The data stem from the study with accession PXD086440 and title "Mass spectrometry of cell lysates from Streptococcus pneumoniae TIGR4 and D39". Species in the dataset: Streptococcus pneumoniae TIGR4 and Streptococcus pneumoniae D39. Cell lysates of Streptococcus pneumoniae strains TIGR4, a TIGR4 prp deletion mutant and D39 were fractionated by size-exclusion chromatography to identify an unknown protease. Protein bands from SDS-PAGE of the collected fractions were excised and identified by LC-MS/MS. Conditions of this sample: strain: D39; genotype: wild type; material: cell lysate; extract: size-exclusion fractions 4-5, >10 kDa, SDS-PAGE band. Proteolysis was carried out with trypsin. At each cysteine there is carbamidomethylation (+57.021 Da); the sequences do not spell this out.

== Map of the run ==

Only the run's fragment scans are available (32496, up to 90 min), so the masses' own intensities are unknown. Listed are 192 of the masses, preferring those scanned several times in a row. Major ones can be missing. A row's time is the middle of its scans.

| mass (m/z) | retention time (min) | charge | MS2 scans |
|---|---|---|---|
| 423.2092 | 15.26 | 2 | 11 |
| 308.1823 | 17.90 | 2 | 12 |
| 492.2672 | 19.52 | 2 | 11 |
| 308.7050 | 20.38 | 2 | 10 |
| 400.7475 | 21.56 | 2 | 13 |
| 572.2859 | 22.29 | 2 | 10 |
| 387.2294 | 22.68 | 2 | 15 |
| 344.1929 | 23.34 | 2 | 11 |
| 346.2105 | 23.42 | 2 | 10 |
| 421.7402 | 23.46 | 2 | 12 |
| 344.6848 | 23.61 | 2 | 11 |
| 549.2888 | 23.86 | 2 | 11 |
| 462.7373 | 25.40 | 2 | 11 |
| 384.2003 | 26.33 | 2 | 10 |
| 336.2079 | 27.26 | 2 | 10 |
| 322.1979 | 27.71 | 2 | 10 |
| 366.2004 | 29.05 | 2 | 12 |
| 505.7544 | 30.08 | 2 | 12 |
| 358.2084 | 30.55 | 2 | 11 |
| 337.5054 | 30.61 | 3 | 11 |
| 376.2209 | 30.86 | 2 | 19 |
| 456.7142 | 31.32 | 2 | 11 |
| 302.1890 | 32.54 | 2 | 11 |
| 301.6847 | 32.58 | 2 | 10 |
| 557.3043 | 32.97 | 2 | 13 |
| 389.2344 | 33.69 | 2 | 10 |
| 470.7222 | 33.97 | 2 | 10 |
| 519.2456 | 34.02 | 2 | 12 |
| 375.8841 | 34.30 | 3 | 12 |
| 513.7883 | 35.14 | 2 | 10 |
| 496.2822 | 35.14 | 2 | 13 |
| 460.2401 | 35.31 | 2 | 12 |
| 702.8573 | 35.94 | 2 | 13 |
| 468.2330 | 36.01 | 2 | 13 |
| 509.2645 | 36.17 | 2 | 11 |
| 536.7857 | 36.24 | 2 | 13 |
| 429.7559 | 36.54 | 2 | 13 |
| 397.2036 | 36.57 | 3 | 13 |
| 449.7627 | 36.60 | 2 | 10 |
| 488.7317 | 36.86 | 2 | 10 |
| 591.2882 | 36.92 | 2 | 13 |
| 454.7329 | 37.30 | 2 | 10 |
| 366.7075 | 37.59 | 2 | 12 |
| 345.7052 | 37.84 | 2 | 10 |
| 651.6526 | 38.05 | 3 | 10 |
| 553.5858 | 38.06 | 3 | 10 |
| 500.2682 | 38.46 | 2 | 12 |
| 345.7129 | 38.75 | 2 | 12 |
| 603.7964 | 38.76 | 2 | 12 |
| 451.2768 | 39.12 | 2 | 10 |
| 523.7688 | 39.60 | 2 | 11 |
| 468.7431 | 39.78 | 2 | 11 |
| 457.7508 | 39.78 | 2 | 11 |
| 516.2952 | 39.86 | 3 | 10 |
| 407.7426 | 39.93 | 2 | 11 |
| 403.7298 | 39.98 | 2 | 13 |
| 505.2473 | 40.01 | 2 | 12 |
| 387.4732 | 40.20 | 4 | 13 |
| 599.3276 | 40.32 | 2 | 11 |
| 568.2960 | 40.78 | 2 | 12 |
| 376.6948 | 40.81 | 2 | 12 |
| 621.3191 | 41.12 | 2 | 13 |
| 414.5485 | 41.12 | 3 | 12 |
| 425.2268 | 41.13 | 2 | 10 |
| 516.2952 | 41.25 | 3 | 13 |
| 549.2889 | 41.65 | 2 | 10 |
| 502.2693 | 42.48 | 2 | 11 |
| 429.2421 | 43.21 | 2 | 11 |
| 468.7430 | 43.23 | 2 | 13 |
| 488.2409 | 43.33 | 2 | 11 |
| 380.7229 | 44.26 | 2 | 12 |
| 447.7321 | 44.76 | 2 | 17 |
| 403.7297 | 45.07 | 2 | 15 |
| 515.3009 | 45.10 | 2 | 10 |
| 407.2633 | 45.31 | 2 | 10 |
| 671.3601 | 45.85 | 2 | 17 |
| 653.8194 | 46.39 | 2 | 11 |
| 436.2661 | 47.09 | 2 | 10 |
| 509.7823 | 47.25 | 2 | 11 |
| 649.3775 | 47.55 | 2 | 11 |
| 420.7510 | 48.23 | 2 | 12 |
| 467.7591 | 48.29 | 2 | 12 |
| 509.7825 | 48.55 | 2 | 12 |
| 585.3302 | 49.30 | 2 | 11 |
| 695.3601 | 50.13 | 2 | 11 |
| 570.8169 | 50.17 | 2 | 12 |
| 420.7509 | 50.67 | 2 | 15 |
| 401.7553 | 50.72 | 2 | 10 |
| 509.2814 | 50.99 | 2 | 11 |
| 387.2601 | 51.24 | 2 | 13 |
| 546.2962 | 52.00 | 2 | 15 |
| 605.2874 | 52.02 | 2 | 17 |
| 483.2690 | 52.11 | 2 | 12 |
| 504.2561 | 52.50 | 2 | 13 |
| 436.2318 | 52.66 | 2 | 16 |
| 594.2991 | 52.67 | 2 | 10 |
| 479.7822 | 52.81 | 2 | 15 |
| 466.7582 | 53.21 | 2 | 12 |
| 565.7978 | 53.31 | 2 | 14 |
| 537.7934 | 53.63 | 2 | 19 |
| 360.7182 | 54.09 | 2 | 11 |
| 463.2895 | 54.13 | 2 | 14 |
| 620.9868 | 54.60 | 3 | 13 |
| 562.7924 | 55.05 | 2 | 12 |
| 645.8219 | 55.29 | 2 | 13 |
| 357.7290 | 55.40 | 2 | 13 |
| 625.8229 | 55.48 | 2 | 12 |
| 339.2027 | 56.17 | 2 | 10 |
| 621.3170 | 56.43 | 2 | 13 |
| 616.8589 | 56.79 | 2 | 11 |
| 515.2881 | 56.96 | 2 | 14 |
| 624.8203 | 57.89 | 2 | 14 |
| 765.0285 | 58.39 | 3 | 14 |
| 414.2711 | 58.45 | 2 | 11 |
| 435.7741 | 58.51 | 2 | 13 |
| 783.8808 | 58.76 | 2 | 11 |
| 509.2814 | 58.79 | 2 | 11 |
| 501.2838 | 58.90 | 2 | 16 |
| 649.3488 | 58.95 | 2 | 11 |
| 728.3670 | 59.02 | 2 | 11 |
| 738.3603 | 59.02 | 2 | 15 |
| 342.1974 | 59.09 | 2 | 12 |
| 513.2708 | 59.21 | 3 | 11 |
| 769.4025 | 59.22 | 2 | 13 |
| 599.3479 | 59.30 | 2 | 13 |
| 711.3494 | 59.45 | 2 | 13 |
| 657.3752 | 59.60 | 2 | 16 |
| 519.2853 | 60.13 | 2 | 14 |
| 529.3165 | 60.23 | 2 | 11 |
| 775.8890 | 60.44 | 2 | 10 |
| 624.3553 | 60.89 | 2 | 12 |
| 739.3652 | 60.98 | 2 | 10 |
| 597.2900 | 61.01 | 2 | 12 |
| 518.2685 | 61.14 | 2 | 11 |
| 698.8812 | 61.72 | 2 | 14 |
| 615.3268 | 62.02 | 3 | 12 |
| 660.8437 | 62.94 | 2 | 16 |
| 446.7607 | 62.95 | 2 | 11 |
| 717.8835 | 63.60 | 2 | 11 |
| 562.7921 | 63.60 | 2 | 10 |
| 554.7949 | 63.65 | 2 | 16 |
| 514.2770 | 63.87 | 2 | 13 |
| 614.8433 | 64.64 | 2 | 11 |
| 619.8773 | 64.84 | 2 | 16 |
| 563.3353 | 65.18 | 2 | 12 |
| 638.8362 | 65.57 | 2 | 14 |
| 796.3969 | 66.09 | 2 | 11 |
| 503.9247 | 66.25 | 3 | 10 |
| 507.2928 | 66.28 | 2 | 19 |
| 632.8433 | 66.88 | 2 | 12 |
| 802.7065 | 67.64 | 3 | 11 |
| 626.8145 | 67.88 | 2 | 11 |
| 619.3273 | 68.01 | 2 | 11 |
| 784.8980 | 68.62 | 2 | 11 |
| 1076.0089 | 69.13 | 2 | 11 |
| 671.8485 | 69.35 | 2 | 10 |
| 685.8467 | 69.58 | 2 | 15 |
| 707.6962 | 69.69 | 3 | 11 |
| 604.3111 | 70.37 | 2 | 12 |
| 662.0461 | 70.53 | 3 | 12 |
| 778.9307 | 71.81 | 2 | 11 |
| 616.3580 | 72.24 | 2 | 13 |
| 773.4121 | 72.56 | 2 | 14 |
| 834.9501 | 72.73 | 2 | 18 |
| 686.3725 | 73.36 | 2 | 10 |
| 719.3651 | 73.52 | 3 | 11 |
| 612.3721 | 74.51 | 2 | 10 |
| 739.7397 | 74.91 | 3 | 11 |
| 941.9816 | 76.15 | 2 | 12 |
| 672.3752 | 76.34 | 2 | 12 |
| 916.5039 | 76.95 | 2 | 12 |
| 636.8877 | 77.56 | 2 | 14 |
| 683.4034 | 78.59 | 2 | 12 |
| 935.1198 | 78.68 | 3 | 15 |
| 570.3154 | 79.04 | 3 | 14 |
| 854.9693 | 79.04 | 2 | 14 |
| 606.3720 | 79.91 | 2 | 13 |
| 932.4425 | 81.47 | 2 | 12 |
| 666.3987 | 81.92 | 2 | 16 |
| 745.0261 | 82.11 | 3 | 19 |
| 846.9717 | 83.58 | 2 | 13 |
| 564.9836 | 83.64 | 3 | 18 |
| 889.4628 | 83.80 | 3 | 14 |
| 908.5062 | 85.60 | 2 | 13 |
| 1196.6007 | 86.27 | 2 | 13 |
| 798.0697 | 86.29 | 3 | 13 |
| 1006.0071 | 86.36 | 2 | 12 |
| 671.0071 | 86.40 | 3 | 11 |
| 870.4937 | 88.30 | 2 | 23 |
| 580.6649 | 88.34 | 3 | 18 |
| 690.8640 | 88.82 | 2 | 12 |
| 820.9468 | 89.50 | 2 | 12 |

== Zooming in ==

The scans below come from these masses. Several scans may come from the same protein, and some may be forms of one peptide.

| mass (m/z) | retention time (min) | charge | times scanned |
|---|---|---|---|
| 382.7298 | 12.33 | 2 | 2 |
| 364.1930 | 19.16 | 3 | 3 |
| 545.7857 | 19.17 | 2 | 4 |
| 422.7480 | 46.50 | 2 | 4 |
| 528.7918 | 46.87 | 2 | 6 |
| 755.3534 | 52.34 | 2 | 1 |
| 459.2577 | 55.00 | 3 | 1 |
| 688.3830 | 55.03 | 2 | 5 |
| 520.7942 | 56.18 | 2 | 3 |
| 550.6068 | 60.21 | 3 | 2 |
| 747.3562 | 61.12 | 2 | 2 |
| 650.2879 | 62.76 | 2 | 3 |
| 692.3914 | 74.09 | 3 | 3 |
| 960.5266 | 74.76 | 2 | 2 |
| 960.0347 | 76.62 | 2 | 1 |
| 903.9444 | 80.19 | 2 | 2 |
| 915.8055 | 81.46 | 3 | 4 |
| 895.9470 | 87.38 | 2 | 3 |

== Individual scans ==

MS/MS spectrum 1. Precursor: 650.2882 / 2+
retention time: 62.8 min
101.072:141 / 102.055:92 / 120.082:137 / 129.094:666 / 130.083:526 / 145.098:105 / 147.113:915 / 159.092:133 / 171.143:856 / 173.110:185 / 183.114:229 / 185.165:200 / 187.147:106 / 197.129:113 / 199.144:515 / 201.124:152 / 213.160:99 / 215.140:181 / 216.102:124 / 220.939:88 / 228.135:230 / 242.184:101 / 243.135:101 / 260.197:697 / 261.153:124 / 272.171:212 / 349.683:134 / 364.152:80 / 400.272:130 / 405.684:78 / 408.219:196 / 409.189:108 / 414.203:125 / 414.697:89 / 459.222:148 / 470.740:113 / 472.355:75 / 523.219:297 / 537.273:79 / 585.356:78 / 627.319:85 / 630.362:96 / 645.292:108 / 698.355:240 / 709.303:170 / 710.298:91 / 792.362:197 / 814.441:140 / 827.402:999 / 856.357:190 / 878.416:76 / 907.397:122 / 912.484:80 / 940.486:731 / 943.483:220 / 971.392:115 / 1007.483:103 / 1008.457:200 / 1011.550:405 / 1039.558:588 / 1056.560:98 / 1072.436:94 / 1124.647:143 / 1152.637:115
Leading candidate: GAVTDFWNM[Oxidation]DK [confident, 99%]
Source protein: Dihydroxy-acid dehydratase (ilvD, Q04I44)
Assignments: 147.113: y1, 523.219: y4, 709.303: y5, 856.357: y6, 971.392: y7, 1072.436: y8, 228.135: b3, 459.222: y4-CH4SO, 907.397: y7-CH4SO, 101.072: a2, 120.082: imm. F, 159.092: imm. W

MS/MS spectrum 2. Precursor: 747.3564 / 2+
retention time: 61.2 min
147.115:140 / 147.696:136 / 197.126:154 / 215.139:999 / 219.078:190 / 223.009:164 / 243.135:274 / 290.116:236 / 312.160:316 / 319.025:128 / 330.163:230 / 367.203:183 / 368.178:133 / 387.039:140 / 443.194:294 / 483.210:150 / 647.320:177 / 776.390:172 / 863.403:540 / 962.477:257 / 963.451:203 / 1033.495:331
Leading candidate: EISMAVSEEELEK [confident, 99%]
Source protein: Dihydroxy-acid dehydratase (ilvD, Q04I44)
Assignments: 147.115: y1, 647.320: y5, 863.403: y7, 962.477: y8, 1033.495: y9, 243.135: b2, 330.163: b3, 312.160: b3-H2O, 443.194: b4-H2O, 215.139: a2, 219.078: internal SM, 290.116: internal SMA

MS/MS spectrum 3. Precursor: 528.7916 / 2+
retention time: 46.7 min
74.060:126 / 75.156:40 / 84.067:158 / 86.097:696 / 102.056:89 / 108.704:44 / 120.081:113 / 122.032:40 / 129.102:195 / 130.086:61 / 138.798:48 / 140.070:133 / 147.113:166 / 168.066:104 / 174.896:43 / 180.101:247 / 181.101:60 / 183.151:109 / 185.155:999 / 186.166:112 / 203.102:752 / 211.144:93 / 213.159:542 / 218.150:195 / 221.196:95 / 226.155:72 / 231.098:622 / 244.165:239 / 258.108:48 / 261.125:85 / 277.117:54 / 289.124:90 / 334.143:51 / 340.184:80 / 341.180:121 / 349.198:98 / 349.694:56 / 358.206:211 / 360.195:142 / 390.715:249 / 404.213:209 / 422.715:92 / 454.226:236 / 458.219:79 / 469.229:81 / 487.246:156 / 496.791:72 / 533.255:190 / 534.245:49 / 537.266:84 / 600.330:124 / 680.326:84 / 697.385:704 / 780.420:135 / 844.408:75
Leading candidate: VIM[Oxidation]PLENPK [confident, 99%]
Source protein: Dihydroxy-acid dehydratase (ilvD, Q04I44)
Assignments: 147.113: y1, 244.165: y2, 358.206: y3, 487.246: y4, 600.330: y5, 697.385: y6, 349.198: y6++, 844.408: y7, 422.715: y7++, 213.159: b2, 360.195: b3, 129.102: y1-H2O, 130.086: y1-NH3, 226.155: y2-H2O, 341.180: y3-NH3, 780.420: y7-CH4SO, 390.715: y7-CH4SO++, 496.791: p-CH4SO++, 340.184: internal PLE, 454.226: internal PLEN, 86.097: imm. L/I, 102.056: imm. E

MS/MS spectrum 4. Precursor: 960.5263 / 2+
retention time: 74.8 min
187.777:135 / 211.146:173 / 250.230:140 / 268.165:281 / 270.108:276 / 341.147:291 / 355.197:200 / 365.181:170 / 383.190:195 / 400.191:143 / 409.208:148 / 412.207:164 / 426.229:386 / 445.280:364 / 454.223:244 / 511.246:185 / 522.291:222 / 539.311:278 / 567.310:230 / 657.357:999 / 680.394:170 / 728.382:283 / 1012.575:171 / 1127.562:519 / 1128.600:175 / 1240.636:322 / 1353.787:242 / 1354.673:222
Leading candidate: ADGPLIILN[Deamidated]GNLAPDGAVAK [leaning, 70%] or ADGPLIILNGN[Deamidated]LAPDGAVAK [doubtful, 15%]
Source protein: Dihydroxy-acid dehydratase (ilvD, Q04I44)
Assignments, taking the likeliest candidate: 445.280: y5, 657.357: y7, 728.382: y8, 1127.562: y12, 1240.636: y13, 341.147: b4, 454.223: b5, 567.310: b6, 680.394: b7, 426.229: a5, 539.311: a6, 268.165: internal GPL, 270.108: internal DGP, 383.190: internal DGPL, 511.246: internal PDGAVA

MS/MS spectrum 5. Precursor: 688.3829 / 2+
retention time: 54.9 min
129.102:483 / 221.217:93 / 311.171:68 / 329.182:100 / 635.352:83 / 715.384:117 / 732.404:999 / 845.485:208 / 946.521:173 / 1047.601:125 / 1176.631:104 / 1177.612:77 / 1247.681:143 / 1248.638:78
Leading candidate: KAETTLPPLYSR [confident, 99%]
Source protein: Dihydroxy-acid dehydratase (ilvD, Q04I44)
Assignments: 635.352: y5, 732.404: y6, 845.485: y7, 946.521: y8, 1047.601: y9, 1176.631: y10, 1247.681: y11, 329.182: b3, 715.384: y6-NH3, 311.171: b3-H2O

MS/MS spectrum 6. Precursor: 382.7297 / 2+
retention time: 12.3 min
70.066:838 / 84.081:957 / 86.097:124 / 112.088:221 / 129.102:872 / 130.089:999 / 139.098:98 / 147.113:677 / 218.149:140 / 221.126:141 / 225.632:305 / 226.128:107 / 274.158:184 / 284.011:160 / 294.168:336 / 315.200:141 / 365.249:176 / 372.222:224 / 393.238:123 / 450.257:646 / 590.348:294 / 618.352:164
Leading candidate: RHVGPAK [confident, 98%]
Source protein: Dihydroxy-acid dehydratase (ilvD, Q04I44)
Assignments: 147.113: y1, 218.149: y2, 315.200: y3, 372.222: y4, 294.168: b2, 393.238: b3, 450.257: b4, 225.632: b4++, 274.158: b5++, 618.352: b6, 129.102: y1-H2O, 590.348: a6, 70.066: imm. P, 84.081: imm. K-NH3, 112.088: imm. R-NH3

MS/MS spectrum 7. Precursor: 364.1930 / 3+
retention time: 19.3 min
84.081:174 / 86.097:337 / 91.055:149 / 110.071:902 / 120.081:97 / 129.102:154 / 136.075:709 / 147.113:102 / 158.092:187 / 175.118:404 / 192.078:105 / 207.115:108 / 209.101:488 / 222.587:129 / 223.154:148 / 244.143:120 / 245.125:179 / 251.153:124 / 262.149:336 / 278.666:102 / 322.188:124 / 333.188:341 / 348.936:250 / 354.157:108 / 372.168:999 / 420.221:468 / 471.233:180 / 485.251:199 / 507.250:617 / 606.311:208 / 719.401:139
Leading candidate: YAHIVSSASR [confident, 99%]
Source protein: Dihydroxy-acid dehydratase (ilvD, Q04I44)
Assignments: 175.118: y1, 262.149: y2, 333.188: y3, 420.221: y4, 507.250: y5, 606.311: y6, 719.401: y7, 372.168: b3, 485.251: b4, 158.092: y1-NH3, 244.143: y2-H2O, 245.125: y2-NH3, 354.157: b3-H2O, 207.115: a2, 209.101: internal AH, 322.188: internal AHI, 86.097: imm. L/I, 110.071: imm. H, 136.075: imm. Y

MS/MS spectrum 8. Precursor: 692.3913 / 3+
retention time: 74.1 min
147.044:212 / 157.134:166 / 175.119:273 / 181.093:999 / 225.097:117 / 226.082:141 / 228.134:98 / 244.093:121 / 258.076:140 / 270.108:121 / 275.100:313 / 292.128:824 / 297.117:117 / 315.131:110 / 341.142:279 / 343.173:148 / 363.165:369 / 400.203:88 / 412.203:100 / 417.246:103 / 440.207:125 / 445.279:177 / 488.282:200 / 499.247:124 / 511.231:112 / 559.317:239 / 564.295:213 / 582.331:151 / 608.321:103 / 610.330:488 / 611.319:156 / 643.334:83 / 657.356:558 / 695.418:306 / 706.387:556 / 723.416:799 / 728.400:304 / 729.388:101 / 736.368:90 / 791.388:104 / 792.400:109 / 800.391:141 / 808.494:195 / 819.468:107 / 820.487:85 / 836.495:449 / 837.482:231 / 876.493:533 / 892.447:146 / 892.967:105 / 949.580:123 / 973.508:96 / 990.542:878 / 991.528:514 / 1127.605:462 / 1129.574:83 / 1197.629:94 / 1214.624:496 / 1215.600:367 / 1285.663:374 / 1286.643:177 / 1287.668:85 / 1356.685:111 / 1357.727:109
Leading candidate: RADGPLIILNGNLAPDGAVAK [fairly confident, 90%]
Source protein: Dihydroxy-acid dehydratase (ilvD, Q04I44)
Assignments: 445.279: y5, 657.356: y7, 728.400: y8, 343.173: b3, 610.330: b6, 723.416: b7, 836.495: b8, 949.580: b9, 706.387: b7-NH3, 819.468: b8-NH3, 695.418: a7, 228.134: internal GAV, 244.093: internal ADG, 270.108: internal DGP
Probably mixed in: YQAIENAASHNGIFAALER (3+), giving 175.119: y1, 292.128: b2, 363.165: b3, 417.246: y3, 488.282: y4, 559.317: y5, 876.493: y8, 990.542: y9, 1214.624: y11, 1285.663: y12

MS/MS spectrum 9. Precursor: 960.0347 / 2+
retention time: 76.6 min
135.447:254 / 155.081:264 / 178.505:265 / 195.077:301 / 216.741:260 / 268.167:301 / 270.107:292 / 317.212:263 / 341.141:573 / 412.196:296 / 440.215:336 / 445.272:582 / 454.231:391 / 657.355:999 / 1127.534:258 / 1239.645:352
Compared with scan 8, the neutral mass is about 156.10 Da lighter. Recurring here: scan 8's y5 and y7. Moved by the same mass: scan 8's b6 to 454.231 (b5 here).
Leading candidate: ADGPLIILNGNLAPDGAVAK [fairly confident, 90%]
Source protein: Dihydroxy-acid dehydratase (ilvD, Q04I44)
Assignments: 317.212: y3, 445.272: y5, 657.355: y7, 1239.645: y13, 341.141: b4, 454.231: b5, 155.081: internal GP, 270.107: internal DGP

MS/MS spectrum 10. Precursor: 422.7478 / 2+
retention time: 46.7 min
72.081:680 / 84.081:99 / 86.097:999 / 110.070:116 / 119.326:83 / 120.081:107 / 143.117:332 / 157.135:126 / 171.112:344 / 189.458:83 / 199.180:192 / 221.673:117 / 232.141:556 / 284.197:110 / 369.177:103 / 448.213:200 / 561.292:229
Leading candidate: VALLTDGR [confident, 99%]
Source protein: Dihydroxy-acid dehydratase (ilvD, Q04I44)
Assignments: 232.141: y2, 448.213: y4, 561.292: y5, 171.112: b2, 284.197: b3, 143.117: a2, 72.081: imm. V, 86.097: imm. L/I

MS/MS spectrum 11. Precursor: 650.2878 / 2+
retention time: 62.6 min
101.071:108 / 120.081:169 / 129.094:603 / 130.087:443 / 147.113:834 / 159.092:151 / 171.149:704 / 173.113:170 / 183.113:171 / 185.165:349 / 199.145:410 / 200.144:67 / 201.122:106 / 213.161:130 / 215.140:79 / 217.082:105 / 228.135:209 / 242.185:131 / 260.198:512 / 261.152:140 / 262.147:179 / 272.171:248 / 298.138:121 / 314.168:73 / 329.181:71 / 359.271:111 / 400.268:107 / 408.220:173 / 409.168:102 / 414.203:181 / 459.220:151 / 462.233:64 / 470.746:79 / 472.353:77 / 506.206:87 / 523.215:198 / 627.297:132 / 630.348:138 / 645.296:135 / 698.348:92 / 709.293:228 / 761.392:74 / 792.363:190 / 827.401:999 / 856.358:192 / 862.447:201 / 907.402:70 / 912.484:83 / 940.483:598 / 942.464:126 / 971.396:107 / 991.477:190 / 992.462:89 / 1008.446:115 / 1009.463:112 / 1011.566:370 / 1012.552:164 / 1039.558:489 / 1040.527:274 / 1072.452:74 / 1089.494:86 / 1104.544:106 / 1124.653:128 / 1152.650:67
Same precursor as scan 1 and at about the same time. Shared peaks include scan 1's b3, y1, y4, y5, y6, y7 and y8.
Leading candidate: GAVTDFWNM[Oxidation]DK [confident, 99%]
Source protein: Dihydroxy-acid dehydratase (ilvD, Q04I44)
Assignments: 147.113: y1, 409.168: y3, 523.215: y4, 709.293: y5, 856.358: y6, 971.396: y7, 1072.452: y8, 228.135: b3, 329.181: b4, 130.087: y1-NH3, 459.220: y4-CH4SO, 645.296: y5-CH4SO, 792.363: y6-CH4SO, 1008.446: y8-CH4SO, 101.071: a2, 120.081: imm. F, 159.092: imm. W

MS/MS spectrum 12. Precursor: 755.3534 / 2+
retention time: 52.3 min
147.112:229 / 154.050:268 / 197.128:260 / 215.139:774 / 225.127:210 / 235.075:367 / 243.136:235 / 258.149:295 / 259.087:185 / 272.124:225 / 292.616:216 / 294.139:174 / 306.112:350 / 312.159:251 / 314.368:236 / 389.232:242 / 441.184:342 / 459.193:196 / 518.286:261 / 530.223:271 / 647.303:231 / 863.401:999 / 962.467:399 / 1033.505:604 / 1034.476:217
Compared with scan 2, the neutral mass is about 15.99 Da heavier. Shared peaks include that scan's b2, y1, y7, y8 and y9.
Leading candidate: EISM[Oxidation]AVSEEELEK [confident, 99%]
Source protein: Dihydroxy-acid dehydratase (ilvD, Q04I44)
Assignments: 147.112: y1, 389.232: y3, 518.286: y4, 863.401: y7, 962.467: y8, 1033.505: y9, 243.136: b2, 647.303: b6, 258.149: y2-H2O, 225.127: b2-H2O, 312.159: b3-H2O, 459.193: b4-H2O, 530.223: b5-H2O, 215.139: a2, 235.075: internal SM[Oxidation], 306.112: internal SM[Oxidation]A

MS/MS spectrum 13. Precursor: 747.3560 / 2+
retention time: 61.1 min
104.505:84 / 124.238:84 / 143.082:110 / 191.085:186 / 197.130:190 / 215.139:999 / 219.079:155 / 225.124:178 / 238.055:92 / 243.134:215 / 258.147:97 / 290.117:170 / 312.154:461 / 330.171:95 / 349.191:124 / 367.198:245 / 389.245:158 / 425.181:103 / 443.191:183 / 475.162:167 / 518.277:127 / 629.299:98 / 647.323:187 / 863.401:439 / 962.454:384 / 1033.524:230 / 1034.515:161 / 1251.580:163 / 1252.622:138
Same precursor as scan 2 and at about the same time. The peaks in common include that scan's b2, b3, y5 and y7.
Leading candidate: EISMAVSEEELEK [confident, 99%]
Source protein: Dihydroxy-acid dehydratase (ilvD, Q04I44)
Assignments: 389.245: y3, 518.277: y4, 647.323: y5, 863.401: y7, 962.454: y8, 1033.524: y9, 1251.580: y11, 243.134: b2, 330.171: b3, 258.147: y2-H2O, 225.124: b2-H2O, 312.154: b3-H2O, 443.191: b4-H2O, 215.139: a2, 191.085: internal SM-CO, 219.079: internal SM, 290.117: internal SMA

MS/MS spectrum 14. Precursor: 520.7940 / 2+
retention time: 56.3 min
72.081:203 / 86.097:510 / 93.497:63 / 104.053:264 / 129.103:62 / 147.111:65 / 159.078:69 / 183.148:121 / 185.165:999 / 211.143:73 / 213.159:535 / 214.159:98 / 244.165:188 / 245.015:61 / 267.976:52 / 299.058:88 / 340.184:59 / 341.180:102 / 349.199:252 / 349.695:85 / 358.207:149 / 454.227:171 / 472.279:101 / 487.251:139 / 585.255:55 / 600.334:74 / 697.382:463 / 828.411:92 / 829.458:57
Relative to scan 3, this peptide measures about 16.00 Da lighter. Recurring here: that scan's b2, y1, y2, y3, y4, y5, y6 and y6++.
Leading candidate: VIMPLENPK [confident, 99%]
Source protein: Dihydroxy-acid dehydratase (ilvD, Q04I44)
Assignments: 147.111: y1, 244.165: y2, 358.207: y3, 487.251: y4, 600.334: y5, 697.382: y6, 349.199: y6++, 213.159: b2, 129.103: y1-H2O, 341.180: y3-NH3, 185.165: a2, 183.148: internal PL-CO, 211.143: internal PL, 340.184: internal PLE, 454.227: internal PLEN, 72.081: imm. V, 86.097: imm. L/I, 104.053: imm. M

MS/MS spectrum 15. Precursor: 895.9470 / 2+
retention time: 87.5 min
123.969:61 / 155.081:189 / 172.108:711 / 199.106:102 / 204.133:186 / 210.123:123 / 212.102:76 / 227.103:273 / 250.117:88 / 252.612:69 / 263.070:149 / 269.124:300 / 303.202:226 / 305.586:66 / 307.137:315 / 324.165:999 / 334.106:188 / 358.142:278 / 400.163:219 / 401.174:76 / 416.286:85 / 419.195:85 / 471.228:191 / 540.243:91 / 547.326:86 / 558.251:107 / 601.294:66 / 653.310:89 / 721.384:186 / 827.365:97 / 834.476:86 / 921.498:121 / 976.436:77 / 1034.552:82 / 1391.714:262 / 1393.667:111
Leading candidate: GGPGMPEMLSLSSMIVGK [confident, 99%]
Source protein: Dihydroxy-acid dehydratase (ilvD, Q04I44)
Assignments: 204.133: y2, 303.202: y3, 416.286: y4, 547.326: y5, 721.384: y7, 834.476: y8, 921.498: y9, 1391.714: y13, 212.102: b3, 269.124: b4, 400.163: b5, 358.142: internal MPE, 419.195: internal LSSM, 471.228: internal PEML

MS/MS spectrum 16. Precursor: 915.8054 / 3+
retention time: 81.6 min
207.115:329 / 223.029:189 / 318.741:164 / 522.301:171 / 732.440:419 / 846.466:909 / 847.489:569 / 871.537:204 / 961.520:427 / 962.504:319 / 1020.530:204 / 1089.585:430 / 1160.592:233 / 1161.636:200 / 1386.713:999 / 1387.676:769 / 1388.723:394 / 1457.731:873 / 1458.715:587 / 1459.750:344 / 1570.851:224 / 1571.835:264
Leading candidate: FSGGTYGLVVGHIAPEAQDGGPIAYLR [fairly confident, 90%]
Source protein: Dihydroxy-acid dehydratase (ilvD, Q04I44)
Assignments: 522.301: y4, 732.440: y6, 961.520: y9, 1089.585: y10, 1160.592: y11, 1386.713: y13, 1457.731: y14, 1570.851: y15, 1020.530: b11-H2O, 207.115: a2

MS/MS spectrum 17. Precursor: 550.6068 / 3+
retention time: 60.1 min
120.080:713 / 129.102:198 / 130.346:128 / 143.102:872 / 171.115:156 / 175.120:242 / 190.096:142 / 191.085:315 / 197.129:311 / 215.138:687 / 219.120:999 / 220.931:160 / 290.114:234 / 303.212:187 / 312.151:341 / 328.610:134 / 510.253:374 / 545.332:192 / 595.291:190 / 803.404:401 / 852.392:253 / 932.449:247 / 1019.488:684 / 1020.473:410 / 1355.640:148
Leading candidate: EISMAVSEEELEKR [fairly confident, 90%]
Source protein: Dihydroxy-acid dehydratase (ilvD, Q04I44)
Assignments: 175.120: y1, 303.212: y2, 545.332: y4, 932.449: y7, 1019.488: y8, 510.253: y8++, 312.151: b3-H2O, 215.138: a2, 290.114: internal SMA

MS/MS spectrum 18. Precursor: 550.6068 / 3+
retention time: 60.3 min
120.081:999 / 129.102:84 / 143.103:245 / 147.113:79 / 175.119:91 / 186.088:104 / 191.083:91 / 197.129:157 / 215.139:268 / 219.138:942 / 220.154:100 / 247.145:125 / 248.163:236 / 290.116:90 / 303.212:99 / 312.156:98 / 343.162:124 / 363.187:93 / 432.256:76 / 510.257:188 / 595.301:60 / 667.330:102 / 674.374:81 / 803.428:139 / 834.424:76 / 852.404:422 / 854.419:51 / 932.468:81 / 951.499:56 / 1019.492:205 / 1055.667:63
The same precursor as scan 17 and at about the same time. The peaks in common include scan 17's y1, y2, y7, y8 and y8++.
Leading candidate: EISMAVSEEELEKR [confident, 99%]
Source protein: Dihydroxy-acid dehydratase (ilvD, Q04I44)
Assignments: 175.119: y1, 303.212: y2, 432.256: y3, 674.374: y5, 803.428: y6, 932.468: y7, 1019.492: y8, 510.257: y8++, 595.301: y10++, 312.156: b3-H2O, 215.139: a2, 290.116: internal SMA

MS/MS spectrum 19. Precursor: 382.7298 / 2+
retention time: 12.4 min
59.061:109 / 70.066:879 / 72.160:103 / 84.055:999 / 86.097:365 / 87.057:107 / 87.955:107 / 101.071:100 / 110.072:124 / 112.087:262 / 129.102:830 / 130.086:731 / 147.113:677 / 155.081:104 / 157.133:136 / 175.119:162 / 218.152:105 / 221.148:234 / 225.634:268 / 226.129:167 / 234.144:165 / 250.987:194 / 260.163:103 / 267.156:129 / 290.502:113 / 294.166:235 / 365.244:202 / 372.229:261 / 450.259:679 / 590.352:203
Same precursor as scan 6 and at about the same time. Shared peaks include that scan's b2, b4, b4++, y1, y2 and y4.
Leading candidate: RHVGPAK [confident, 98%]
Source protein: Dihydroxy-acid dehydratase (ilvD, Q04I44)
Assignments: 147.113: y1, 218.152: y2, 372.229: y4, 294.166: b2, 450.259: b4, 225.634: b4++, 129.102: y1-H2O, 130.086: y1-NH3, 365.244: a3, 155.081: internal GP, 70.066: imm. P, 110.072: imm. H, 112.087: imm. R-NH3

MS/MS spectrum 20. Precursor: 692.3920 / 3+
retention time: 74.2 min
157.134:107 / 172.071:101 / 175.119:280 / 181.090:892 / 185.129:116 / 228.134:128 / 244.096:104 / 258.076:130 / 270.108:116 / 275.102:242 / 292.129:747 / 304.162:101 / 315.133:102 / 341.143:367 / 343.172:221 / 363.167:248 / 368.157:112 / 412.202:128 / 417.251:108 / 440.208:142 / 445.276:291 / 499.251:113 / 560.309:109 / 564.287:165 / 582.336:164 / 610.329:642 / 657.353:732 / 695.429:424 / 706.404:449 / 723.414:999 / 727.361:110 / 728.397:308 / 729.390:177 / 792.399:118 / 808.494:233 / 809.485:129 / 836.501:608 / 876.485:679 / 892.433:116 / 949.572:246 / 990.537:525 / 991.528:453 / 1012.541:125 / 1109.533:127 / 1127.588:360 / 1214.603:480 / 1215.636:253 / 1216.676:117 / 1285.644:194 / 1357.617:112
Same precursor as scan 8 and at about the same time. The peaks in common include scan 8's b3, b6, b7, b8, b9, y5, y7 and y8.
Leading candidate: RADGPLIILNGNLAPDGAVAK [confident, 99%]
Source protein: Dihydroxy-acid dehydratase (ilvD, Q04I44)
Assignments: 445.276: y5, 560.309: y6, 657.353: y7, 728.397: y8, 1012.541: y11, 343.172: b3, 610.329: b6, 723.414: b7, 836.501: b8, 949.572: b9, 1216.676: b12-H2O, 582.336: a6, 228.134: internal GAV, 270.108: internal DGP, 341.143: internal ADGP

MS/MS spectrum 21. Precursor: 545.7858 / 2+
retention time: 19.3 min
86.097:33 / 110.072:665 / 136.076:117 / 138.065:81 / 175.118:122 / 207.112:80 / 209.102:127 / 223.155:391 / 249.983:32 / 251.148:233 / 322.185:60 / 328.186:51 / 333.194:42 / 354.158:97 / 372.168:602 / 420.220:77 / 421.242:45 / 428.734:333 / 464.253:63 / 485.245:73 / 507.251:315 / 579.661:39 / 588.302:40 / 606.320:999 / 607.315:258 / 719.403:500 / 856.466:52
The same neutral mass as scan 7, at another charge and at about the same time. Shared peaks include scan 7's b3, b4, y1, y4, y5, y6 and y7.
Leading candidate: YAHIVSSASR [confident, 99%]
Source protein: Dihydroxy-acid dehydratase (ilvD, Q04I44)
Assignments: 175.118: y1, 420.220: y4, 507.251: y5, 606.320: y6, 719.403: y7, 856.466: y8, 428.734: y8++, 464.253: y9++, 372.168: b3, 485.245: b4, 354.158: b3-H2O, 207.112: a2, 209.102: internal AH, 223.155: internal HI-CO, 251.148: internal HI, 322.185: internal AHI, 86.097: imm. L/I, 110.072: imm. H, 136.076: imm. Y

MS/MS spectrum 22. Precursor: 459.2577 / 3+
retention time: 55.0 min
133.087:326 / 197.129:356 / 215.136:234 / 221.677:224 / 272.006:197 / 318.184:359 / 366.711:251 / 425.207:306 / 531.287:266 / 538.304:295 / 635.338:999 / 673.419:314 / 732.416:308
Leading candidate: KAETTLPPLYSR [fairly confident, 90%]
Source protein: Dihydroxy-acid dehydratase (ilvD, Q04I44)
Assignments: 538.304: y4, 318.184: y5++, 732.416: y6, 366.711: y6++, 531.287: b5

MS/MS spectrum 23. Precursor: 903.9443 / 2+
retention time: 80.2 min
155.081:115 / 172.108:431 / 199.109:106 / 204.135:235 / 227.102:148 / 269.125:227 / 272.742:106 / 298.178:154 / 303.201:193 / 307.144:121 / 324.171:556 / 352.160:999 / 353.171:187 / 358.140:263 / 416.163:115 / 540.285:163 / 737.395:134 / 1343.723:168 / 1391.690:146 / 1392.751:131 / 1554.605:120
Leading candidate: GGPGMPEMLSLSSM[Oxidation]IVGK [doubtful, 35%] or GGPGM[Oxidation]PEMLSLSSMIVGK [doubtful, 15%] or GGPGMPEM[Oxidation]LSLSSMIVGK [doubtful, 5%] or something else [tentative, 45%]
The fragments leave the site open.
Source protein: Dihydroxy-acid dehydratase (ilvD, Q04I44), if the peptide is right
Assignments, taking the likeliest candidate: 204.135: y2, 303.201: y3, 737.395: y7, 269.125: b4, 1343.723: y13-CH4SO

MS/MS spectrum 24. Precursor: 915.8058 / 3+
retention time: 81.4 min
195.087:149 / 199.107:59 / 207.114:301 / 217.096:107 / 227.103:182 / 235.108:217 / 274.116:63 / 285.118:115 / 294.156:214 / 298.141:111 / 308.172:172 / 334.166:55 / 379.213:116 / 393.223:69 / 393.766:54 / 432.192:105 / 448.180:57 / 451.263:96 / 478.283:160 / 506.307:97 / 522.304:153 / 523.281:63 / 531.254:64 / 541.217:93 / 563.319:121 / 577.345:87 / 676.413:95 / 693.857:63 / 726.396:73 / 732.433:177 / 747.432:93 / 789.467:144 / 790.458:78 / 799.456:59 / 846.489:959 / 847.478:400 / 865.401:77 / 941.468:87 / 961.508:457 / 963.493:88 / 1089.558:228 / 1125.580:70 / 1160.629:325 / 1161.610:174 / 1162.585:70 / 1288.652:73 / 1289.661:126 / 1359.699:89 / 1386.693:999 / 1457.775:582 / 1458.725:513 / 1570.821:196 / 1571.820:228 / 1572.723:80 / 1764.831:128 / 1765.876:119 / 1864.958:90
Same precursor as scan 16 and at about the same time. Recurring here: scan 16's y4, y6, y9, y13 and y15.
Leading candidate: FSGGTYGLVVGHIAPEAQDGGPIAYLR [fairly confident, 90%]
Source protein: Dihydroxy-acid dehydratase (ilvD, Q04I44)
Assignments: 451.263: y3, 522.304: y4, 732.433: y6, 789.467: y7, 846.489: y8, 961.508: y9, 1089.558: y10, 1289.661: y12, 1386.693: y13, 693.857: y13++, 1570.821: y15, 235.108: b2, 1288.652: b13, 1359.699: b14, 217.096: b2-H2O, 274.116: b3-H2O, 432.192: b5-H2O, 963.493: b10-H2O, 941.468: b19-H2O++, 207.114: a2, 195.087: internal GH, 199.107: internal PE-CO, 227.103: internal PE, 294.156: internal VGH, 298.141: internal APE, 308.172: internal GHI, 393.223: internal VVGH, 1571.820: y15 13C

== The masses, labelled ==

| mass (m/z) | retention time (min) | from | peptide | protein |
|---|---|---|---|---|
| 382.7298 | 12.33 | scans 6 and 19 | RHVGPAK | ilvD |
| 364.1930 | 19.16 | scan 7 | YAHIVSSASR | ilvD |
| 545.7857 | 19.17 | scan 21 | YAHIVSSASR | ilvD |
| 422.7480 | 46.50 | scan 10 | VALLTDGR | ilvD |
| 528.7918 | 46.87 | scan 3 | VIM[Oxidation]PLENPK | ilvD |
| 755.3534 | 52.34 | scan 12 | EISM[Oxidation]AVSEEELEK | ilvD |
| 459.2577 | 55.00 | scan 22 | KAETTLPPLYSR | ilvD |
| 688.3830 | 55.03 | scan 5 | KAETTLPPLYSR | ilvD |
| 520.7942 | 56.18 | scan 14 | VIMPLENPK | ilvD |
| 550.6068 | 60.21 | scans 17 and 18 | EISMAVSEEELEKR | ilvD |
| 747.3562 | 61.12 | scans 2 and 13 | EISMAVSEEELEK | ilvD |
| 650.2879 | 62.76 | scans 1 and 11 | GAVTDFWNM[Oxidation]DK | ilvD |
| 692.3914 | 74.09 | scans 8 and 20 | RADGPLIILNGNLAPDGAVAK | ilvD |
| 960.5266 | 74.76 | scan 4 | ADGPLIILN[Deamidated]GNLAPDGAVAK (uncertain) | ilvD |
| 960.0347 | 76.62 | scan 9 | ADGPLIILNGNLAPDGAVAK | ilvD |
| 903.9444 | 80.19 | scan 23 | GGPGMPEMLSLSSM[Oxidation]IVGK (only a guess) | ilvD, if the peptide is right |
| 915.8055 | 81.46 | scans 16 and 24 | FSGGTYGLVVGHIAPEAQDGGPIAYLR | ilvD |
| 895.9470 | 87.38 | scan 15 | GGPGMPEMLSLSSMIVGK | ilvD |

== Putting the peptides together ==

- Scans 1, 2, 3, 4, 5, 6, 7, 8, 9, 10, 11, 12, 13, 14, 15, 16, 17, 18, 19, 20, 21, 22 and 24: 12 peptides of Dihydroxy-acid dehydratase (ilvD, Q04I44). These scans cover residues 367-396, 404-410, 442-459, 465-499, 512-537 and 543-563 of its 567 residues. Scan 23 may belong here too.